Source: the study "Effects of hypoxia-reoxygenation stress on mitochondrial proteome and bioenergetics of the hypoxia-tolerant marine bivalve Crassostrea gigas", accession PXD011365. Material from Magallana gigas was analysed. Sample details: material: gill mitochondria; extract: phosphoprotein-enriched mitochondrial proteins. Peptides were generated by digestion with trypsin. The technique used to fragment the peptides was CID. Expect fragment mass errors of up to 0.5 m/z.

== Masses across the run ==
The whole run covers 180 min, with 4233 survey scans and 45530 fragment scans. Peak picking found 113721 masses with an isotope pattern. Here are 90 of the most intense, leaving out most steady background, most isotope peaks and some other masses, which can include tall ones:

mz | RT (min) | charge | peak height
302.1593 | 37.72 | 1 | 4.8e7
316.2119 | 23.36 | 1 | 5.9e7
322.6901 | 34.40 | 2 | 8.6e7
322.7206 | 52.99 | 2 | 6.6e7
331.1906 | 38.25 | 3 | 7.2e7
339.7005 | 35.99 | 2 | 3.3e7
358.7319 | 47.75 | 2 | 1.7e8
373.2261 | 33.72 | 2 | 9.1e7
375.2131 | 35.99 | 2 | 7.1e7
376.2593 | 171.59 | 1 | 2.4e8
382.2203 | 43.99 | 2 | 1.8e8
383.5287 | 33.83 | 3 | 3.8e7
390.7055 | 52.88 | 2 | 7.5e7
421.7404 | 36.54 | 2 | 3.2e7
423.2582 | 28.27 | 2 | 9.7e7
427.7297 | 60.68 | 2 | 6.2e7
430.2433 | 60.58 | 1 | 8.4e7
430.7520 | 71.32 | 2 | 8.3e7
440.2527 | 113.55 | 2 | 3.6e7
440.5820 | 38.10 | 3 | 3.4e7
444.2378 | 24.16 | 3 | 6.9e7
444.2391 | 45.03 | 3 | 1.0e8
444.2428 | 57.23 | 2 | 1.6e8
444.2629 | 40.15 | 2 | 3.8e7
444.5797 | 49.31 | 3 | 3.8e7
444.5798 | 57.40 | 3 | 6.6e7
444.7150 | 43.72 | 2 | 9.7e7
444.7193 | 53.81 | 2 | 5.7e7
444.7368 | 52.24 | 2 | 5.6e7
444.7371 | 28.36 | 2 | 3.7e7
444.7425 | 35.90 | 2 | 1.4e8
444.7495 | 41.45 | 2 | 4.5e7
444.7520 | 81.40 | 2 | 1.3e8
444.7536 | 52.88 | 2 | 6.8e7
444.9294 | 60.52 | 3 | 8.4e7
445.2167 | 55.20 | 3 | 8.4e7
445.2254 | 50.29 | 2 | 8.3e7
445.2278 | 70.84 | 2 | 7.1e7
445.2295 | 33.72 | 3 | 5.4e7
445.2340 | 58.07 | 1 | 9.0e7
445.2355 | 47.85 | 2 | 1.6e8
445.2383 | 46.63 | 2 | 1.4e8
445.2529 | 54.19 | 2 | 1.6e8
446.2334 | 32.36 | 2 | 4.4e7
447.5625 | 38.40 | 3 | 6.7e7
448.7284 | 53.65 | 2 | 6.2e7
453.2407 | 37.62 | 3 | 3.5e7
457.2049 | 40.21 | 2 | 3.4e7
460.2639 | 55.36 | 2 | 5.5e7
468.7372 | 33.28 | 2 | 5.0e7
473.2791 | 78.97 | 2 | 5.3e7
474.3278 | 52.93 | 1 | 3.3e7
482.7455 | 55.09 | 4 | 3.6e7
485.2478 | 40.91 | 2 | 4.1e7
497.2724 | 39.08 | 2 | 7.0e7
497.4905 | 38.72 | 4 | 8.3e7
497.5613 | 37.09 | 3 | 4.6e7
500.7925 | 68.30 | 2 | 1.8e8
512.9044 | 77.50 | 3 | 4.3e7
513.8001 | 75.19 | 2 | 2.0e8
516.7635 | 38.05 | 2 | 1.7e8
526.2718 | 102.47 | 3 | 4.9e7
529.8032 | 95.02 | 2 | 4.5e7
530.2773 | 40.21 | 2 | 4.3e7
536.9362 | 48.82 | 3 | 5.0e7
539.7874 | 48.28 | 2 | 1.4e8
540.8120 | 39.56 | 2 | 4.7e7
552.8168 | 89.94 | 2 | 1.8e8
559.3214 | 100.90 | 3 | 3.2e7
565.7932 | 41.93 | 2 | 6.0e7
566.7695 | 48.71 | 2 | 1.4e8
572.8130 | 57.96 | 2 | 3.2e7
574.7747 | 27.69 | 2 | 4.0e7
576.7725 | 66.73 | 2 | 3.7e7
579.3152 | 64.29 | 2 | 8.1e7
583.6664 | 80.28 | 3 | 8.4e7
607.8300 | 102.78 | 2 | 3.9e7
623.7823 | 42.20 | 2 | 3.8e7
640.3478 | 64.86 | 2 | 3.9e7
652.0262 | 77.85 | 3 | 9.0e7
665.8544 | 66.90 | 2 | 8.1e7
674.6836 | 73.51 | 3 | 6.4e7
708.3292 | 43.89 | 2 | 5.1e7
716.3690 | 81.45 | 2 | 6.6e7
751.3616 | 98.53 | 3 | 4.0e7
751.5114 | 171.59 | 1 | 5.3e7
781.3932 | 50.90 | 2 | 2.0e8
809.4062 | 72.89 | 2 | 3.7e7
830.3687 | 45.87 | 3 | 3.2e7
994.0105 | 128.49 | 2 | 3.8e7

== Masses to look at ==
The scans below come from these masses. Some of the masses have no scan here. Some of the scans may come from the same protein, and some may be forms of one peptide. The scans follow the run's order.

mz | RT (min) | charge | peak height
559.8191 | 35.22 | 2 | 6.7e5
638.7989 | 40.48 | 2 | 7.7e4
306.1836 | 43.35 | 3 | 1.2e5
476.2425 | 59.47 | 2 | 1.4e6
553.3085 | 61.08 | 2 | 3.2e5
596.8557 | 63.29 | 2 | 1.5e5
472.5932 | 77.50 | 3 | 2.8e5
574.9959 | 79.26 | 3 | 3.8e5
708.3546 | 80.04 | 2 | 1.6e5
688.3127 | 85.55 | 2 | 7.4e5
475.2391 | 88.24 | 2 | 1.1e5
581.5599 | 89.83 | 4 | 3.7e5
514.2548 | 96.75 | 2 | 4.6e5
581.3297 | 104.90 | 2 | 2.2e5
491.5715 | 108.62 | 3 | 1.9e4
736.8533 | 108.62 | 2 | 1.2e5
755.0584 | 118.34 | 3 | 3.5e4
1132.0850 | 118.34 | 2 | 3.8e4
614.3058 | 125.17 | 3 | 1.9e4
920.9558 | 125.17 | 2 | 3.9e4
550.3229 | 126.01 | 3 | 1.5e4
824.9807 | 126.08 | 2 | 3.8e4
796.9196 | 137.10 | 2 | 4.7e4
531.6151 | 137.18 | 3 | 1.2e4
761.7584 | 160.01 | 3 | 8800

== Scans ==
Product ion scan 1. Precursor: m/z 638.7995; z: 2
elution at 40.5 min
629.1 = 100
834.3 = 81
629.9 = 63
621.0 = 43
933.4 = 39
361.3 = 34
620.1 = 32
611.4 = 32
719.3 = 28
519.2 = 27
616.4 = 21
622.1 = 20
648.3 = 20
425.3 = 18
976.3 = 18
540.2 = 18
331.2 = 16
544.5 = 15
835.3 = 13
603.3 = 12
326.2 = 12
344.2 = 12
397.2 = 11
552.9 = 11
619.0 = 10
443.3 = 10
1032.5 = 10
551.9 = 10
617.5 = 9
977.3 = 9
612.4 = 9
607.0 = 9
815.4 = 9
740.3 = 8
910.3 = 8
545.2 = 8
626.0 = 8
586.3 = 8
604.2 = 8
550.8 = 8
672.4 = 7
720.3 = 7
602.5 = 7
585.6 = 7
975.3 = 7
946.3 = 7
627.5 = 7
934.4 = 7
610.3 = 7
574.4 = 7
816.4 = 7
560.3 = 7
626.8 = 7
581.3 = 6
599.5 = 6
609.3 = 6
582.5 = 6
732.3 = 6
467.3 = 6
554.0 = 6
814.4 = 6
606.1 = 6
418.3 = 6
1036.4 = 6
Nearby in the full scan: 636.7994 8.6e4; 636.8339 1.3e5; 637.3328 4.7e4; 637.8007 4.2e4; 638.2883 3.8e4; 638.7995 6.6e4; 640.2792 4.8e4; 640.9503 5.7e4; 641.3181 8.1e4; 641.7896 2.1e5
Assignments: b3-H2O (326.2), y3 (331.2), b3 (344.2), y4 (418.3), b4-H2O (425.3), b4 (443.3), y9++ (467.3), y5 (519.2), b5-H2O (540.2), y11++ (574.4), y6 (648.3), y7 (719.3), y7 13C (720.3), b7-H2O (740.3), y8 (834.3), y8 13C (835.3), y9 (933.4), y9 13C (934.4), b9 (946.3), y10 (1032.5)
Candidate: EDVVDAETSSPK - confident, 99%

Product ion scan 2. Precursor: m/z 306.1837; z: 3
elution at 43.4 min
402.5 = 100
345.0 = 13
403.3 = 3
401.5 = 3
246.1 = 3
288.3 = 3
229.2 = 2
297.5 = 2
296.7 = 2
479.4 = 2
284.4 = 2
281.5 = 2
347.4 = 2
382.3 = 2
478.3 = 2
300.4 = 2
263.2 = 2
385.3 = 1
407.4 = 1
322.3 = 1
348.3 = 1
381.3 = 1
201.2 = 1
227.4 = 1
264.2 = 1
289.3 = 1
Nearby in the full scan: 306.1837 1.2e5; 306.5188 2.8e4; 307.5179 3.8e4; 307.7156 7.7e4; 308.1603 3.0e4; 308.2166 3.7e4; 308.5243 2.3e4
Assignments: b2 (229.2), y2 (288.3), y5++ (345.0), y3 (401.5)
Candidate: EVRMLIR - unlikely, 15%; else C(pam)LNIRVK - unlikely, 10%
The evidence is split between these peptides.

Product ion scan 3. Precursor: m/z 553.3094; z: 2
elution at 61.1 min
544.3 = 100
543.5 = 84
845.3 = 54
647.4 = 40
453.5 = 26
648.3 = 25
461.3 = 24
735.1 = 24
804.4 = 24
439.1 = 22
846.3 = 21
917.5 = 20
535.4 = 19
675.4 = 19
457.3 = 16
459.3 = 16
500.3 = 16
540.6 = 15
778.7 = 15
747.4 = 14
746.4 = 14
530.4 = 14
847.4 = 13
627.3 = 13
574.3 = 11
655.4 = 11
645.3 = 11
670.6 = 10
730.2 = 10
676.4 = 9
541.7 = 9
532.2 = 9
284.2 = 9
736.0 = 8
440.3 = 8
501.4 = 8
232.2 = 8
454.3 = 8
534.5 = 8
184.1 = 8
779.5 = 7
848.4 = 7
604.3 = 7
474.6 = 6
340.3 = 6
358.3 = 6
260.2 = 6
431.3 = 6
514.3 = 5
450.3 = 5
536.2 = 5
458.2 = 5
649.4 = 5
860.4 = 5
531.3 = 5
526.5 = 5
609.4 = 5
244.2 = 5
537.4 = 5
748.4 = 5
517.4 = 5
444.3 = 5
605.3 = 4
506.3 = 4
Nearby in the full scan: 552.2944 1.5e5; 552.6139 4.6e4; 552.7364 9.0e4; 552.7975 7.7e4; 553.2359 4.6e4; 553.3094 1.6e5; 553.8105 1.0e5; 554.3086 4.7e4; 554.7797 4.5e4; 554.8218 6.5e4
Assignments: y2-NH3 (244.2), b3-H2O (284.2), b4 (431.3), y8++ (459.3), y4 (461.3), b5-H2O (514.3), b5 (532.2), p-H2O++ (544.3), y5 (574.3), b6-H2O (627.3), b6 (645.3), y6 (675.4), y6 13C (676.4), y7 (804.4), b8 (845.3), b8 13C (846.3), y8 (917.5)
Candidate: STIETLSLNK - confident, 99%

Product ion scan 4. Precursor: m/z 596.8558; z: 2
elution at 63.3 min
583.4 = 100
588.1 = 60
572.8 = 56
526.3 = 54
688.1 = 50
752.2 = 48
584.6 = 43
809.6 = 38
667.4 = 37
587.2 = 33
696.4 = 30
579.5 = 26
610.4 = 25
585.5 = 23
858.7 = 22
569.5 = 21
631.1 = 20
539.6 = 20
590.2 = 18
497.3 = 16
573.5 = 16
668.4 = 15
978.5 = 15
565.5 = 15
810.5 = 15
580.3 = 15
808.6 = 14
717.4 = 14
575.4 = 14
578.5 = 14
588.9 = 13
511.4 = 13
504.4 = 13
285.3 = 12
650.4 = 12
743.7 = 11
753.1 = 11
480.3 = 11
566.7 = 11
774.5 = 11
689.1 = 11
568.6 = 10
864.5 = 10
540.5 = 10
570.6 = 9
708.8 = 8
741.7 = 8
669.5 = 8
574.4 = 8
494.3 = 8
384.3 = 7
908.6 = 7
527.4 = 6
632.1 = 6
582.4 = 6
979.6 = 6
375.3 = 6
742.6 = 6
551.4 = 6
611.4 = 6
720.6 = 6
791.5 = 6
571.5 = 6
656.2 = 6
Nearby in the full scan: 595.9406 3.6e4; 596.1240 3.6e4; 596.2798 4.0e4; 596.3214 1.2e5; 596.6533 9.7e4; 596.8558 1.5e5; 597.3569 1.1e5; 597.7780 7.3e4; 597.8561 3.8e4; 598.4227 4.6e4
Assignments: b3 (285.3), b4 (384.3), b5-NH3 (480.3), b5 (497.3), y6 (526.3), y6 13C (527.4), a6 (582.4), y7 (583.4), p-H2O++ (588.1), b6 (610.4), b6 13C (611.4), b7-NH3 (650.4), b7 (667.4), b7 13C (668.4), y8 (696.4), y9-H2O (791.5), y9 (809.6), y9 13C (810.5), y10 (908.6)
Candidate: VNAVLLGPPGAGK - confident, 99%

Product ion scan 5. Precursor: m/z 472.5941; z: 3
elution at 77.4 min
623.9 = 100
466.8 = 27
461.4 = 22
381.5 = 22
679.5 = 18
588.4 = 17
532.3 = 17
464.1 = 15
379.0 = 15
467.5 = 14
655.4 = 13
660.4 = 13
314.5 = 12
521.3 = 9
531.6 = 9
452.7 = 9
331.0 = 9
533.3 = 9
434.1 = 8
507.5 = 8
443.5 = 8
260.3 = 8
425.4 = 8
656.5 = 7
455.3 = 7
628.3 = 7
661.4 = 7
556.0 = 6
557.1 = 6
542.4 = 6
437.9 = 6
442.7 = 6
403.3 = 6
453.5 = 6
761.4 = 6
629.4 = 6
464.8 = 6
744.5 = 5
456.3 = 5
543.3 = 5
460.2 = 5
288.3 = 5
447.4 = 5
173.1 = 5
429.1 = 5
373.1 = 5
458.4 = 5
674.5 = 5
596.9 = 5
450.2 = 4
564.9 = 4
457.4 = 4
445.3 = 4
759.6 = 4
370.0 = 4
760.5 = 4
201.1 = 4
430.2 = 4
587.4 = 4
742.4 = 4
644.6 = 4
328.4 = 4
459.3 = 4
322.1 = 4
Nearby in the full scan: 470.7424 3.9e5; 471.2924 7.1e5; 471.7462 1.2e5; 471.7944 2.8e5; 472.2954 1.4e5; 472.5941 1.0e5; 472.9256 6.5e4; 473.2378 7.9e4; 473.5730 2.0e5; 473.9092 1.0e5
Assignments: y2 (288.3), y5++ (331.0), b7++ (379.0), y6++ (381.5), y3 (403.3), y7++ (437.9), p-H2O+++ (466.8), b9++ (507.5), y4 (532.3), b5 (542.4), b6 (655.4), b6 13C (656.5), y5 (660.4), y5 13C (661.4), y6 (761.4)
Candidate: KLGGWITQEDLR - confident, 99%

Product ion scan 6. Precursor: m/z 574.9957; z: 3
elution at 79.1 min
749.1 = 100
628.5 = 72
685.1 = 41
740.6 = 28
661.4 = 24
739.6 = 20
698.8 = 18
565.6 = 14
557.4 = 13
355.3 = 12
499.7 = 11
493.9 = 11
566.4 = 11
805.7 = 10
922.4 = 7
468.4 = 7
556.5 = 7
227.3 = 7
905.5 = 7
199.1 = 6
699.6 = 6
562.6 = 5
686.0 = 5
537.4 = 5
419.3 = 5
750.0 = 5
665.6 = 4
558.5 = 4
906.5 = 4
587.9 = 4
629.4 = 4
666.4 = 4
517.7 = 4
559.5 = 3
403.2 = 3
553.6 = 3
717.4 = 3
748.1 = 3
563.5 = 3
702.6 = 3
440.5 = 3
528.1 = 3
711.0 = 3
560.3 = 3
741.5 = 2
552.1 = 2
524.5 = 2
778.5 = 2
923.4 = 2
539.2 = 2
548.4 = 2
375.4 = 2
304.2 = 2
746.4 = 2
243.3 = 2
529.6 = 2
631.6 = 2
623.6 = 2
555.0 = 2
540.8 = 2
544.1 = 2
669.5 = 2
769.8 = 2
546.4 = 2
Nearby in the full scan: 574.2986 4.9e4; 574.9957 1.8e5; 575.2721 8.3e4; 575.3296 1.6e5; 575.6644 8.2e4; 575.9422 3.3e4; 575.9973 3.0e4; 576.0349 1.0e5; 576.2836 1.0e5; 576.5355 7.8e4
Assignments: b2 (227.3), b3 (355.3), b4 (468.4), y12-H2O+++ (493.9), y12+++ (499.7), b5 (565.6), y10++ (628.5), y11++ (685.1), y12++ (749.1), y13++ (805.7)
Candidate: ILQIPQQEEIDIKR - probable, 90%

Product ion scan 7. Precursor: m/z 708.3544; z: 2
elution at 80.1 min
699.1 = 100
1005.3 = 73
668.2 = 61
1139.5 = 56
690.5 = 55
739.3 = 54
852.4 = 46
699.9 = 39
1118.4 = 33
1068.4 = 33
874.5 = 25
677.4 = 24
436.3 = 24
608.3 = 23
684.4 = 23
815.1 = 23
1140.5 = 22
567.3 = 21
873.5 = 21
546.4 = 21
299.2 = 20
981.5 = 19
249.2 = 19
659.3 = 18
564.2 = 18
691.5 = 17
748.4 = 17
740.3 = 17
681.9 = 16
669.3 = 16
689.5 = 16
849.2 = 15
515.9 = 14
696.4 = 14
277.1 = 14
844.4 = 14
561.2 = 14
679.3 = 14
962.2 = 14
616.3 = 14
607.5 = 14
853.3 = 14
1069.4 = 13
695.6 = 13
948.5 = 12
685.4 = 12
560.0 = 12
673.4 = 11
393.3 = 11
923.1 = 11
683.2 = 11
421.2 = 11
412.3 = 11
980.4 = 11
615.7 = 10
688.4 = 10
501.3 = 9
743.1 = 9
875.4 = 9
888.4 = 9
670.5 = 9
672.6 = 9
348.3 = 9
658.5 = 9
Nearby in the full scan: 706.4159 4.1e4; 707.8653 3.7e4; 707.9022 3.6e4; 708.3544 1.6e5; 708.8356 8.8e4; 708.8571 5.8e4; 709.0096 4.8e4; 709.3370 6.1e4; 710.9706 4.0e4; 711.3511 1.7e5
Assignments: a2 (249.2), b2 (277.1), b3 (348.3), y4 (436.3), b5 (564.2), y5 (567.3), b6-H2O (659.3), y6 (668.2), y6 13C (669.3), b6 (677.4), p-H2O++ (699.1), y7 (739.3), y7 13C (740.3), b7 (748.4), y8 (852.4), y8 13C (853.3), b9 (980.4), y9 (981.5), y10 (1068.4), y10 13C (1069.4), y11 (1139.5), y11 13C (1140.5)
Candidate: LYASELATMTTSK - confident, 99%

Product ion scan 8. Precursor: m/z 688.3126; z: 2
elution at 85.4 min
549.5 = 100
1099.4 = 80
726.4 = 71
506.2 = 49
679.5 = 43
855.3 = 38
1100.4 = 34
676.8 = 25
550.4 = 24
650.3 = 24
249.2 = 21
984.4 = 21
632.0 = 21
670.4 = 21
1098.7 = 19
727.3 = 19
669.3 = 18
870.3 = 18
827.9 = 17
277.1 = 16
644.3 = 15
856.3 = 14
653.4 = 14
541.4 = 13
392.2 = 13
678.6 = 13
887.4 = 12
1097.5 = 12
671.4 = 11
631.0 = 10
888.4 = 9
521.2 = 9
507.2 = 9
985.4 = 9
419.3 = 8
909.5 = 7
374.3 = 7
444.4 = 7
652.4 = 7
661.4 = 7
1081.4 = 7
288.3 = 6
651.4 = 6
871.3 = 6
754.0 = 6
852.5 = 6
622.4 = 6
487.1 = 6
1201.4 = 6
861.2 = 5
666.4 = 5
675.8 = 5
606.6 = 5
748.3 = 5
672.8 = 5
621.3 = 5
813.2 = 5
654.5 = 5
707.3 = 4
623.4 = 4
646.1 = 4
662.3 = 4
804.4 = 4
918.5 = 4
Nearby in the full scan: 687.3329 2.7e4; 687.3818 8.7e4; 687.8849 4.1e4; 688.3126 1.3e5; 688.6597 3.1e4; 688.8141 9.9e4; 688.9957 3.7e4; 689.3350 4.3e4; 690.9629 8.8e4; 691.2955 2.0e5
Assignments: a2 (249.2), b2 (277.1), y2 (288.3), b3-H2O (374.3), b3 (392.2), y3 (419.3), y4 (506.2), y4 13C (507.2), b4 (521.2), y9-H2O++ (541.4), y10++ (632.0), b5 (650.3), y5-NH3 (652.4), y5 (669.3), p-H2O++ (679.5), b6 (707.3), y6 (726.4), y6 13C (727.3), y7 (855.3), y7 13C (856.3), b7 (870.3), b7 13C (871.3), y8 (984.4), y8 13C (985.4), y9-H2O (1081.4), y9 (1099.4), y9 13C (1100.4), b10 (1201.4)
Candidate: LYDEEGYSMLR - confident, 99%

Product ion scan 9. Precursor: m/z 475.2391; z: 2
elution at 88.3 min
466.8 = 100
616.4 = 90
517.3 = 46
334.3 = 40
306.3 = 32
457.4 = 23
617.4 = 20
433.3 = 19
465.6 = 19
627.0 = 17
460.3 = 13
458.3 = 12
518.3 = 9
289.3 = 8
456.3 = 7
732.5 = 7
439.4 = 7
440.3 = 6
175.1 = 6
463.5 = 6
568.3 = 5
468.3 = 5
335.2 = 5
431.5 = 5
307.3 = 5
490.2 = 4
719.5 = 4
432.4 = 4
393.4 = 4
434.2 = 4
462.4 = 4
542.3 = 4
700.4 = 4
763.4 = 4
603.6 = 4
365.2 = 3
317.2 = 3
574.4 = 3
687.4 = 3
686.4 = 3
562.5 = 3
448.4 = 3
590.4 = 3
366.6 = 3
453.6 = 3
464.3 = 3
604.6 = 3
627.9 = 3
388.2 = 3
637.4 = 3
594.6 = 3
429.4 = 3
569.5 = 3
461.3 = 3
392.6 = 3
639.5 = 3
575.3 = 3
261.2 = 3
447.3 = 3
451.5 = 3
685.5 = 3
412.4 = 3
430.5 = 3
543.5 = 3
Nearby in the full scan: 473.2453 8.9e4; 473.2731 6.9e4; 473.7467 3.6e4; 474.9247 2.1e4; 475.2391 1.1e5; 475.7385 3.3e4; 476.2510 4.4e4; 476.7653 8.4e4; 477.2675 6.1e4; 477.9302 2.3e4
Assignments: y1 (175.1), a2 (306.3), b2 (334.3), b3 (433.3), b3 13C (434.2), y4 (460.3), y4 13C (461.3), y5 (517.3), y5 13C (518.3), y6 (616.4), y6 13C (617.4), b6-H2O (700.4), y7 (763.4)
Candidate: WFVGPMGR - probable, 95%

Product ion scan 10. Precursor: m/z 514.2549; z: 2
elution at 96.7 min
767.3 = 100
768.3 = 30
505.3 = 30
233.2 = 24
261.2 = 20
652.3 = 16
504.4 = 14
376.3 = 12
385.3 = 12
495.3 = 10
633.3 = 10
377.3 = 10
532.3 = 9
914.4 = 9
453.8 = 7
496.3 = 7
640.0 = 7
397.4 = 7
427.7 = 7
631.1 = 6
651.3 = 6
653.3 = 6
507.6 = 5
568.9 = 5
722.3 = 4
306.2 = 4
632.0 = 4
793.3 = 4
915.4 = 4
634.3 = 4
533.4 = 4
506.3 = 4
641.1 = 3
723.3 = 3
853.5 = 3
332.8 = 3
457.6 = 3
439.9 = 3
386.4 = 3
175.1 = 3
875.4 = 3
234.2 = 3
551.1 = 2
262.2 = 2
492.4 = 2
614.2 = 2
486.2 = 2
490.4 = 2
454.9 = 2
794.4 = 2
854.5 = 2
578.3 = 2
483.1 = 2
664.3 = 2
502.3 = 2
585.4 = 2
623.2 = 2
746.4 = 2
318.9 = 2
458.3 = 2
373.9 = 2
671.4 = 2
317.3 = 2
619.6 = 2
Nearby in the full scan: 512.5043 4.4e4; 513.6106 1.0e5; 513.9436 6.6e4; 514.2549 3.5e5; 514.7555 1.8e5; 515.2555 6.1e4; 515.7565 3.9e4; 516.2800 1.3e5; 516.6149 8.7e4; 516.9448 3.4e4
Assignments: y1 (175.1), a2 (233.2), b2 (261.2), y2 (306.2), b3 (376.3), a4 (495.3), b5-H2O (633.3), b5 (651.3), y5 (652.3), y5 13C (653.3), b6 (722.3), y6 (767.3), y6 13C (768.3), b7 (853.5), b7 13C (854.5), y7 (914.4), y7 13C (915.4)
Candidate: IFDFQAMR - confident, 99%

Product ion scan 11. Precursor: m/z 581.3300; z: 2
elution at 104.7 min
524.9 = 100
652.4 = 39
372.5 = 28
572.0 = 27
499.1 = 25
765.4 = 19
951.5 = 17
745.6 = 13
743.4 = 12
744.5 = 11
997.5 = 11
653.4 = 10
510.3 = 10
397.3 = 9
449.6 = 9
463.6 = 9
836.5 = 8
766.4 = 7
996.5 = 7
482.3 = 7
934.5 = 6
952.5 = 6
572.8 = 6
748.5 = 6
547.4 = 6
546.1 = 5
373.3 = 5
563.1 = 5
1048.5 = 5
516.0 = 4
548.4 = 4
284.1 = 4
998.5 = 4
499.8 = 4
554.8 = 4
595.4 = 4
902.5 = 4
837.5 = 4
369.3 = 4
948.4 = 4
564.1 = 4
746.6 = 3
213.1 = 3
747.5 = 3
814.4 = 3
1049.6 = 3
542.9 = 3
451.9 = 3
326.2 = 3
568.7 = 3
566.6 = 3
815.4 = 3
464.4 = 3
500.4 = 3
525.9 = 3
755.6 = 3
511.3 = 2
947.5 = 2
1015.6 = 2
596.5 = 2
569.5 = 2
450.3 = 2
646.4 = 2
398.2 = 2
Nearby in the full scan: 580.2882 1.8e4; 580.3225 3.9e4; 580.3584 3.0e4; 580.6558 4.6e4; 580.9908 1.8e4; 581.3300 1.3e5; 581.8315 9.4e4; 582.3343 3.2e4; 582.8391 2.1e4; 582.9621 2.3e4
Assignments: b3 (326.2), b4 (397.3), b4 13C (398.2), a5 (482.3), b5 (510.3), b5 13C (511.3), y10++ (524.9), y5 (595.4), y6 (652.4), y6 13C (653.4), y7-NH3 (748.5), y7 (765.4), y7 13C (766.4), y8 (836.5), y8 13C (837.5), y9-NH3 (934.5), y9 (951.5), y9 13C (952.5), b10-H2O (997.5), b10-H2O 13C (998.5), b10 (1015.6), y10 (1048.5), y10 13C (1049.6)
Candidate: LPDALGSTLFK - confident, 99%

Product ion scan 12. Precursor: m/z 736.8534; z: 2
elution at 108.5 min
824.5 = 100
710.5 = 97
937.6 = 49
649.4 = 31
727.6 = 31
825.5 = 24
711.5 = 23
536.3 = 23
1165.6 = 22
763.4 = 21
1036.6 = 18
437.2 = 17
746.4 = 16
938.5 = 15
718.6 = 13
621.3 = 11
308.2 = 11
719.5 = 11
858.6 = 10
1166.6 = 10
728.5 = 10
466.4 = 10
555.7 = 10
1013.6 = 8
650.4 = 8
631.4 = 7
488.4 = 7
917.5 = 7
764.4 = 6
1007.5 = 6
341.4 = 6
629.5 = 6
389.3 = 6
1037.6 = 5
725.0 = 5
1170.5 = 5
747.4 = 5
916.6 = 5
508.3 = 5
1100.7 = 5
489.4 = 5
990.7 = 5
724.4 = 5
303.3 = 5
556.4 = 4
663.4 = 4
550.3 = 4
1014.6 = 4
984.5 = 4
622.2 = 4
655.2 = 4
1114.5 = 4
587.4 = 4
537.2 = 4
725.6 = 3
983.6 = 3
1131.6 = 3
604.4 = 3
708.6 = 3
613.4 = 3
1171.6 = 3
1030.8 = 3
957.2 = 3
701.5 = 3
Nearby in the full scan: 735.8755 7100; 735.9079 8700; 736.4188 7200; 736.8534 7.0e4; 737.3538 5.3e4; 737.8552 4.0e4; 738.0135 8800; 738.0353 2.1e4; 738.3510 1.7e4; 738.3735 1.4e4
Assignments: y2 (303.3), b2 (308.2), b3 (437.2), y3 (466.4), a4 (508.3), b4 (536.3), b4 13C (537.2), y4 (613.4), a5 (621.3), b5-H2O (631.4), b5 (649.4), b5 13C (650.4), y10++ (663.4), y5 (710.5), y5 13C (711.5), p-H2O++ (727.6), b6-NH3 (746.4), b6-NH3 13C (747.4), b6 (763.4), b6 13C (764.4), y6 (824.5), y6 13C (825.5), y7 (937.6), y7 13C (938.5), b8 (1007.5), y8 (1036.6), y8 13C (1037.6), y9 (1165.6), y9 13C (1166.6), b9 (1170.5), b9 13C (1171.6)
Candidate: FC(cam)EVLNPFYQR - confident, 99%

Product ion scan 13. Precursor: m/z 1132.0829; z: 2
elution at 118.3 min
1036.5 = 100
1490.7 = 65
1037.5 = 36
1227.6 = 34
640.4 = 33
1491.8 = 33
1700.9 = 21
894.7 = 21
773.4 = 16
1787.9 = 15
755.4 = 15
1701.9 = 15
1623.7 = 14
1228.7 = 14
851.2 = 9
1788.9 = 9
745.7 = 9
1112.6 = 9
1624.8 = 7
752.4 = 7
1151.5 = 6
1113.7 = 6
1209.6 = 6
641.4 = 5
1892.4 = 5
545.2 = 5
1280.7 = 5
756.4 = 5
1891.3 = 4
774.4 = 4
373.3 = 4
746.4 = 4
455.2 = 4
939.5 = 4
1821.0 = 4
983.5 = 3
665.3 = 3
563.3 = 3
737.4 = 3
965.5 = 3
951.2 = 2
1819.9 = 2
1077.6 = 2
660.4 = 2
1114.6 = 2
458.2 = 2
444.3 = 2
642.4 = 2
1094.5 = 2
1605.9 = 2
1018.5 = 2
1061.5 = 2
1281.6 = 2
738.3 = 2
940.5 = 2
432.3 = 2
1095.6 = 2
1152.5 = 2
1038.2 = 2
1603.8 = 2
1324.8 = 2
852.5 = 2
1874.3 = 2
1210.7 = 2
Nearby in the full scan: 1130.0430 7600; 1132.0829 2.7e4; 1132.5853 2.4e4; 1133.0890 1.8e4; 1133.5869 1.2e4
Assignments: y3 (373.3), y4 (444.3), b5-H2O (458.2), b6-H2O (545.2), b6 (563.3), y6 (640.4), y6 13C (641.4), b7 (660.4), y14++ (745.7), y7 or b8-H2O (755.4), b8 (773.4), b8 13C (774.4), y16++ (851.2), b9-H2O (852.5), y17++ (894.7), y9 (939.5), y9 13C (940.5), y18++ (951.2), b10-H2O (965.5), b10 (983.5), y10-H2O (1018.5), y10 (1036.5), y10 13C (1037.5), b11-H2O (1094.5), b11-H2O 13C (1095.6), b11 (1112.6), b11 13C (1113.7), y11 (1151.5), y11 13C (1152.5), b12-H2O (1209.6), b12-H2O 13C (1210.7), b12 (1227.6), b12 13C (1228.7), y12 (1280.7), y12 13C (1281.6), y14 (1490.7), y14 13C (1491.8), y15 (1603.8), b16 (1623.7), b16 13C (1624.8), y16 (1700.9), y16 13C (1701.9), y17 (1787.9), y17 13C (1788.9), b18 (1819.9)
Candidate: GGTFISPIPLEDPPSDPVAPTR - confident, 99%

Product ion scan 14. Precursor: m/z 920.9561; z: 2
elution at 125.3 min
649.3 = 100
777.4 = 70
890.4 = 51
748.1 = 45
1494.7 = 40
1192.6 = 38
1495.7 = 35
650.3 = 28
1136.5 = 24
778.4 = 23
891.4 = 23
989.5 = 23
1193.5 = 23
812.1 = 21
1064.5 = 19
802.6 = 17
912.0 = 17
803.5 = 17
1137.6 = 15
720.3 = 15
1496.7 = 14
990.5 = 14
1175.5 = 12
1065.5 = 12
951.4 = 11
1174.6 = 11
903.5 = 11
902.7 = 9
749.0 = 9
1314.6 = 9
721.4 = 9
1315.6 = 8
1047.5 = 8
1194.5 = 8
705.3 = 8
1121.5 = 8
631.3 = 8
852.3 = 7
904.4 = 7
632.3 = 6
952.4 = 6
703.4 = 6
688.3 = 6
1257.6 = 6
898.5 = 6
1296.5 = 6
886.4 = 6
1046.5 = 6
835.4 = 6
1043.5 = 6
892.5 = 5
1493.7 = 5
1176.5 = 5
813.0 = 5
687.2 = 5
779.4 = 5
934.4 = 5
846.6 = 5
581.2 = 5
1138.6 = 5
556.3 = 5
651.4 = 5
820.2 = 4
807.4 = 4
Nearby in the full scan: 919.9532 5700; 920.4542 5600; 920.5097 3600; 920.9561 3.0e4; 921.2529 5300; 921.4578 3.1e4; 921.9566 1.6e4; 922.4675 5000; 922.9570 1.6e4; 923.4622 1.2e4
Assignments: y6-H2O (631.3), y6 (649.3), y6 13C (650.3), b6-H2O (687.2), b6-NH3 (688.3), b6 (705.3), y7 (720.3), y7 13C (721.4), y14++ (748.1), y8 (777.4), y8 13C (778.4), y15++ (812.1), b7-NH3 (835.4), b7 (852.3), y9 (890.4), y9 13C (891.4), p-H2O++ (912.0), b8-NH3 (934.4), b8 (951.4), b8 13C (952.4), y10 (989.5), y10 13C (990.5), b9-H2O (1046.5), b9-NH3 (1047.5), b9 (1064.5), b9 13C (1065.5), b10 (1121.5), y11 (1136.5), y11 13C (1137.6), b11-H2O (1174.6), b11-NH3 (1175.5), b11-NH3 13C (1176.5), b11 (1192.6), b11 13C (1193.5), b14 (1493.7), y14 (1494.7), y14 13C (1495.7)
Candidate: MSQPNFFVLGAPGFSNK - confident, 99%

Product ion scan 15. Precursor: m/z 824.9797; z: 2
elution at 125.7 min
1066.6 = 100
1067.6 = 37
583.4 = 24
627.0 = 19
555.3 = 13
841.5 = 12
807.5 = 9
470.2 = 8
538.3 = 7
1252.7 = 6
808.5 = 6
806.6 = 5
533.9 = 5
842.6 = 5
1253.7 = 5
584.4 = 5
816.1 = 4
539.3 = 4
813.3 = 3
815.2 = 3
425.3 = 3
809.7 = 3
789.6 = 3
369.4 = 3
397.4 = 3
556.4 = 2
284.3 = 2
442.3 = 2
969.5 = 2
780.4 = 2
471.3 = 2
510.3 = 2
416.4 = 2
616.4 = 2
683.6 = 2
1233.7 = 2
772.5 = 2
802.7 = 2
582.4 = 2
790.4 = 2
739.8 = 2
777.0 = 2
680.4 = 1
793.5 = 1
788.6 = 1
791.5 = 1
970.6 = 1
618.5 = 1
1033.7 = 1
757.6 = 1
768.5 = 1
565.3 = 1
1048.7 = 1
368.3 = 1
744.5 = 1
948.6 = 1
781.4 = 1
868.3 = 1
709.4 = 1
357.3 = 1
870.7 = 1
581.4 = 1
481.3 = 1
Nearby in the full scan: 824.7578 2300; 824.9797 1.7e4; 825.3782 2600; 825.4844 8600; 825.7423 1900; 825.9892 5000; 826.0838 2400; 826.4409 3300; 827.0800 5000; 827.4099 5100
Assignments: b3 (284.3), a4 (369.4), b4 (397.4), y9++ (533.9), a5 (555.3), b5 (583.4), b5 13C (584.4), y10++ (627.0), b7 (808.5), b7 13C (809.7), p-H2O++ (816.1), y7 (841.5), y7 13C (842.6), y8 (969.5), y8 13C (970.6), y9 (1066.6), y9 13C (1067.6), y10 (1252.7), y10 13C (1253.7)
Candidate: LGLLWPQPQSIIQR - confident, 99%

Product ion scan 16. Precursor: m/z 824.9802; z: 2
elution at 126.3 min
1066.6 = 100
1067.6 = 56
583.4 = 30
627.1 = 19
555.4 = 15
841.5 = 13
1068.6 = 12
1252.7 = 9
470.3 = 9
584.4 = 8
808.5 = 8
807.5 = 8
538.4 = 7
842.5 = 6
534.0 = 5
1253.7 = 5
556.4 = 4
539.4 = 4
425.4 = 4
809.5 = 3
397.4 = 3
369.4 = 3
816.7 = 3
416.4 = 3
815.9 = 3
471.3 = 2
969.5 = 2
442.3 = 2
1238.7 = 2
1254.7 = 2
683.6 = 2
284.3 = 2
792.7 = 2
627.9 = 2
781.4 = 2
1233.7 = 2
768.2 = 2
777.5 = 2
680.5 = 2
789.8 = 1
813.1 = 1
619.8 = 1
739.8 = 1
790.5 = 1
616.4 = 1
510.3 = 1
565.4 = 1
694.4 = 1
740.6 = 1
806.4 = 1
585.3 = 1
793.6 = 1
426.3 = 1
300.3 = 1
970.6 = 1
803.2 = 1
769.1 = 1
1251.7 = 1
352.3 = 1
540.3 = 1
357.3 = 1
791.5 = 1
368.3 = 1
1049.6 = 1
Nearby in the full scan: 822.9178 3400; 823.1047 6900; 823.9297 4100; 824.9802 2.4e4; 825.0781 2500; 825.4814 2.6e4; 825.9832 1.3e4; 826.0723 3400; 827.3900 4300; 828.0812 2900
The same precursor as scan 15. Shared peaks include scan 15's b5, b7, y7, y8, y9, y9++, y10 and y10++.
Assignments: a4 (369.4), b4 (397.4), y3 (416.4), y9++ (534.0), a5 (555.4), b5 (583.4), b5 13C (584.4), y10++ (627.1), y11++ (683.6), b7 (808.5), b7 13C (809.5), y7 (841.5), y7 13C (842.5), y8 (969.5), y8 13C (970.6), y9 (1066.6), y9 13C (1067.6), y10 (1252.7), y10 13C (1253.7)
Candidate: LGLLWPQPQSIIQR - confident, 99%

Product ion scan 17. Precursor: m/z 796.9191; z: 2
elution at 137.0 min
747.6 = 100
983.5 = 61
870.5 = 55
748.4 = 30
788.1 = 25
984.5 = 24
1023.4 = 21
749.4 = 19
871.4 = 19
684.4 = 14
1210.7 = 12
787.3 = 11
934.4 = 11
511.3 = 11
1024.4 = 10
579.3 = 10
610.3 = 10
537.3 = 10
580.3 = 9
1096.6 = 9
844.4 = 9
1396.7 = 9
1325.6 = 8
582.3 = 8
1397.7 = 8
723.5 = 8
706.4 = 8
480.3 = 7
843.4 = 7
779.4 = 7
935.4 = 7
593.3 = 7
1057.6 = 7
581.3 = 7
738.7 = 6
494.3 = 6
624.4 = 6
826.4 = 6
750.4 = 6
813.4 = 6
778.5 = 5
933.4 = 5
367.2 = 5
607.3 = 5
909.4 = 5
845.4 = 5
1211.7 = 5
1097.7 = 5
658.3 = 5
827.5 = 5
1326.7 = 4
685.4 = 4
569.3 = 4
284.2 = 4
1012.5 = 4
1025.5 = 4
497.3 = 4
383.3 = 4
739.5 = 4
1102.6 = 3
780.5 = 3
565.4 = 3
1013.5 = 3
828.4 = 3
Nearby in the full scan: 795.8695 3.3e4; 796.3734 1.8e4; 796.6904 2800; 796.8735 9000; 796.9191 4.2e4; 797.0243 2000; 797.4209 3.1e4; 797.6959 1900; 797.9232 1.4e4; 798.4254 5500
Assignments: y3 (367.2), b4 (383.3), b5 (497.3), y5 (537.3), a6 (582.3), b6-NH3 (593.3), b6 (610.3), y6 (684.4), y6 13C (685.4), b7-NH3 (706.4), b7 (723.5), y14++ (747.6), b8 (780.5), p-H2O++ (788.1), y7 (813.4), y8 (870.5), y8 13C (871.4), b9 (909.4), y9 (983.5), y9 13C (984.5), y10 (1096.6), y10 13C (1097.7), y11 (1210.7), y11 13C (1211.7), y12 (1325.6), y12 13C (1326.7), y13 (1396.7), y13 13C (1397.7)
Candidate: VPADNILGEFGLGYK - confident, 99%

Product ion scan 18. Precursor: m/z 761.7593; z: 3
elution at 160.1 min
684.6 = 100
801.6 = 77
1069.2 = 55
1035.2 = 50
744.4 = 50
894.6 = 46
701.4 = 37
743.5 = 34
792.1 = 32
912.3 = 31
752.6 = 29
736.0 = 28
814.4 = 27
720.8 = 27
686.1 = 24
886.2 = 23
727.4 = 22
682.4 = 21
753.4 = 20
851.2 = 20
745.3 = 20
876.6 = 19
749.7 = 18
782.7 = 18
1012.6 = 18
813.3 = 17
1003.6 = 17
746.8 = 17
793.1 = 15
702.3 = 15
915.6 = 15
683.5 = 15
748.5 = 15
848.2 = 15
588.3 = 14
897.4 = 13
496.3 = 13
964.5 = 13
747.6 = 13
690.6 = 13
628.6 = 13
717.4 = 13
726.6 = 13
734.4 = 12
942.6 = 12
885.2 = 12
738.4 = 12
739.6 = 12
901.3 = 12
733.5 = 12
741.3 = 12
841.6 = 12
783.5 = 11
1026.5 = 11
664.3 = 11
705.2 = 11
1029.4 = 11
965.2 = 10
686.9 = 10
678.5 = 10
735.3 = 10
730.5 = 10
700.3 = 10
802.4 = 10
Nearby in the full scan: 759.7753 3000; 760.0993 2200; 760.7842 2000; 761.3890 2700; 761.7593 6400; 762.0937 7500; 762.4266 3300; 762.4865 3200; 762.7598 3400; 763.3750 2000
Assignments: b5 (496.3), y5 (588.3), b7-H2O (664.3), b7 (682.4), b13++ (684.6), y6 (701.4), y6 13C (702.3), y13++ (736.0), b15++ (792.1), y14++ (801.6), b8 (813.3), y7 (814.4), y15++ (851.2), y16++ (894.6), b9 (912.3), y8 (915.6), b19++ or y9-NH3 (1012.6), y9 (1029.4), y19++ (1035.2), b20++ (1069.2)
Candidate: VDPAISVMVDVQNTLINTLIK - confident, 99%

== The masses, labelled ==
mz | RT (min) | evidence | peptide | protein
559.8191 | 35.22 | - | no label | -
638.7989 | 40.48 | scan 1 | EDVVDAETSSPK | Piezo-type mechanosensitive ion channel component (A0A8W8KFN0)
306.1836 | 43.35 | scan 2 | EVRMLIR (only a guess) | -
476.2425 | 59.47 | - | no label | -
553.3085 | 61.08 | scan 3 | STIETLSLNK | Beta-hexosaminidase bacterial type N-terminal domain-containing protein (A0A8W8HZ24)
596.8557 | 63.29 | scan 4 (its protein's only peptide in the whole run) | VNAVLLGPPGAGK | Adenylate kinase (K1RFD2) (rests on one peptide)
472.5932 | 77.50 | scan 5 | KLGGWITQEDLR | Prolyl 4-hydroxylase N-terminal domain-containing protein (A0A8W8LEK0)
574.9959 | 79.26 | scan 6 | ILQIPQQEEIDIKR | Prolyl 4-hydroxylase N-terminal domain-containing protein (A0A8W8LEK0)
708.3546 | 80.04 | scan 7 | LYASELATMTTSK | Short/branched chain specific acyl-CoA dehydrogenase, mitochondrial (A0A8W8ING9)
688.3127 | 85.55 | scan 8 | LYDEEGYSMLR | Translocon-associated protein subunit delta (K1QFG9)
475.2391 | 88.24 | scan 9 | WFVGPMGR | Guanine nucleotide exchange factor VAV2 (K1S4B3)
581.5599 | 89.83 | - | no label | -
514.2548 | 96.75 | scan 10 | IFDFQAMR | Short/branched chain specific acyl-CoA dehydrogenase, mitochondrial (A0A8W8ING9)
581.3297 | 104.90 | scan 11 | LPDALGSTLFK | Beta-hexosaminidase bacterial type N-terminal domain-containing protein (A0A8W8HZ24)
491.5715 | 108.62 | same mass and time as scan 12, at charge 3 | FC(cam)EVLNPFYQR | Uncharacterized protein (A0A8W8M7A8)
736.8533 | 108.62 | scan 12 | FC(cam)EVLNPFYQR | Uncharacterized protein (A0A8W8M7A8)
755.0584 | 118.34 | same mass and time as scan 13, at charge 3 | GGTFISPIPLEDPPSDPVAPTR | protein-glutamine gamma-glutamyltransferase (K1QKI2)
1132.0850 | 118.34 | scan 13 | GGTFISPIPLEDPPSDPVAPTR | protein-glutamine gamma-glutamyltransferase (K1QKI2)
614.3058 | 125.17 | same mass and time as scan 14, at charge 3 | MSQPNFFVLGAPGFSNK | Uncharacterized protein (A0A8W8M7A8)
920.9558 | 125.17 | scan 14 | MSQPNFFVLGAPGFSNK | Uncharacterized protein (A0A8W8M7A8)
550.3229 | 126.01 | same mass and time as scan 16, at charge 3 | LGLLWPQPQSIIQR | Beta-hexosaminidase bacterial type N-terminal domain-containing protein (A0A8W8HZ24)
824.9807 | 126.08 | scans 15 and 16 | LGLLWPQPQSIIQR | Beta-hexosaminidase bacterial type N-terminal domain-containing protein (A0A8W8HZ24)
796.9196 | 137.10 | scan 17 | VPADNILGEFGLGYK | Short/branched chain specific acyl-CoA dehydrogenase, mitochondrial (A0A8W8ING9)
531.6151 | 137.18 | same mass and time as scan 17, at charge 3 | VPADNILGEFGLGYK | Short/branched chain specific acyl-CoA dehydrogenase, mitochondrial (A0A8W8ING9)
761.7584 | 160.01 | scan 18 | VDPAISVMVDVQNTLINTLIK | Short/branched chain specific acyl-CoA dehydrogenase, mitochondrial (A0A8W8ING9)

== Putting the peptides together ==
- Scans 3, 11, 15 and 16: 3 peptides of Beta-hexosaminidase bacterial type N-terminal domain-containing protein (A0A8W8HZ24, Magallana gigas). These scans cover residues 305-318, 466-475 and 760-770 of its 926 residues.
- Scans 5 and 6: 2 peptides of Prolyl 4-hydroxylase N-terminal domain-containing protein (A0A8W8LEK0, Magallana gigas). These scans cover residues 100-111 and 362-375 of its 466 residues.
- Scans 7, 10, 17 and 18: 4 peptides of Short/branched chain specific acyl-CoA dehydrogenase, mitochondrial (A0A8W8ING9, Magallana gigas). These scans cover residues 137-157, 276-290, 332-339 and 378-390 of its 442 residues.
- Scans 12 and 14: 2 peptides of Uncharacterized protein (A0A8W8M7A8, Magallana gigas). These scans cover residues 1196-1212 and 1645-1655 of its 2028 residues.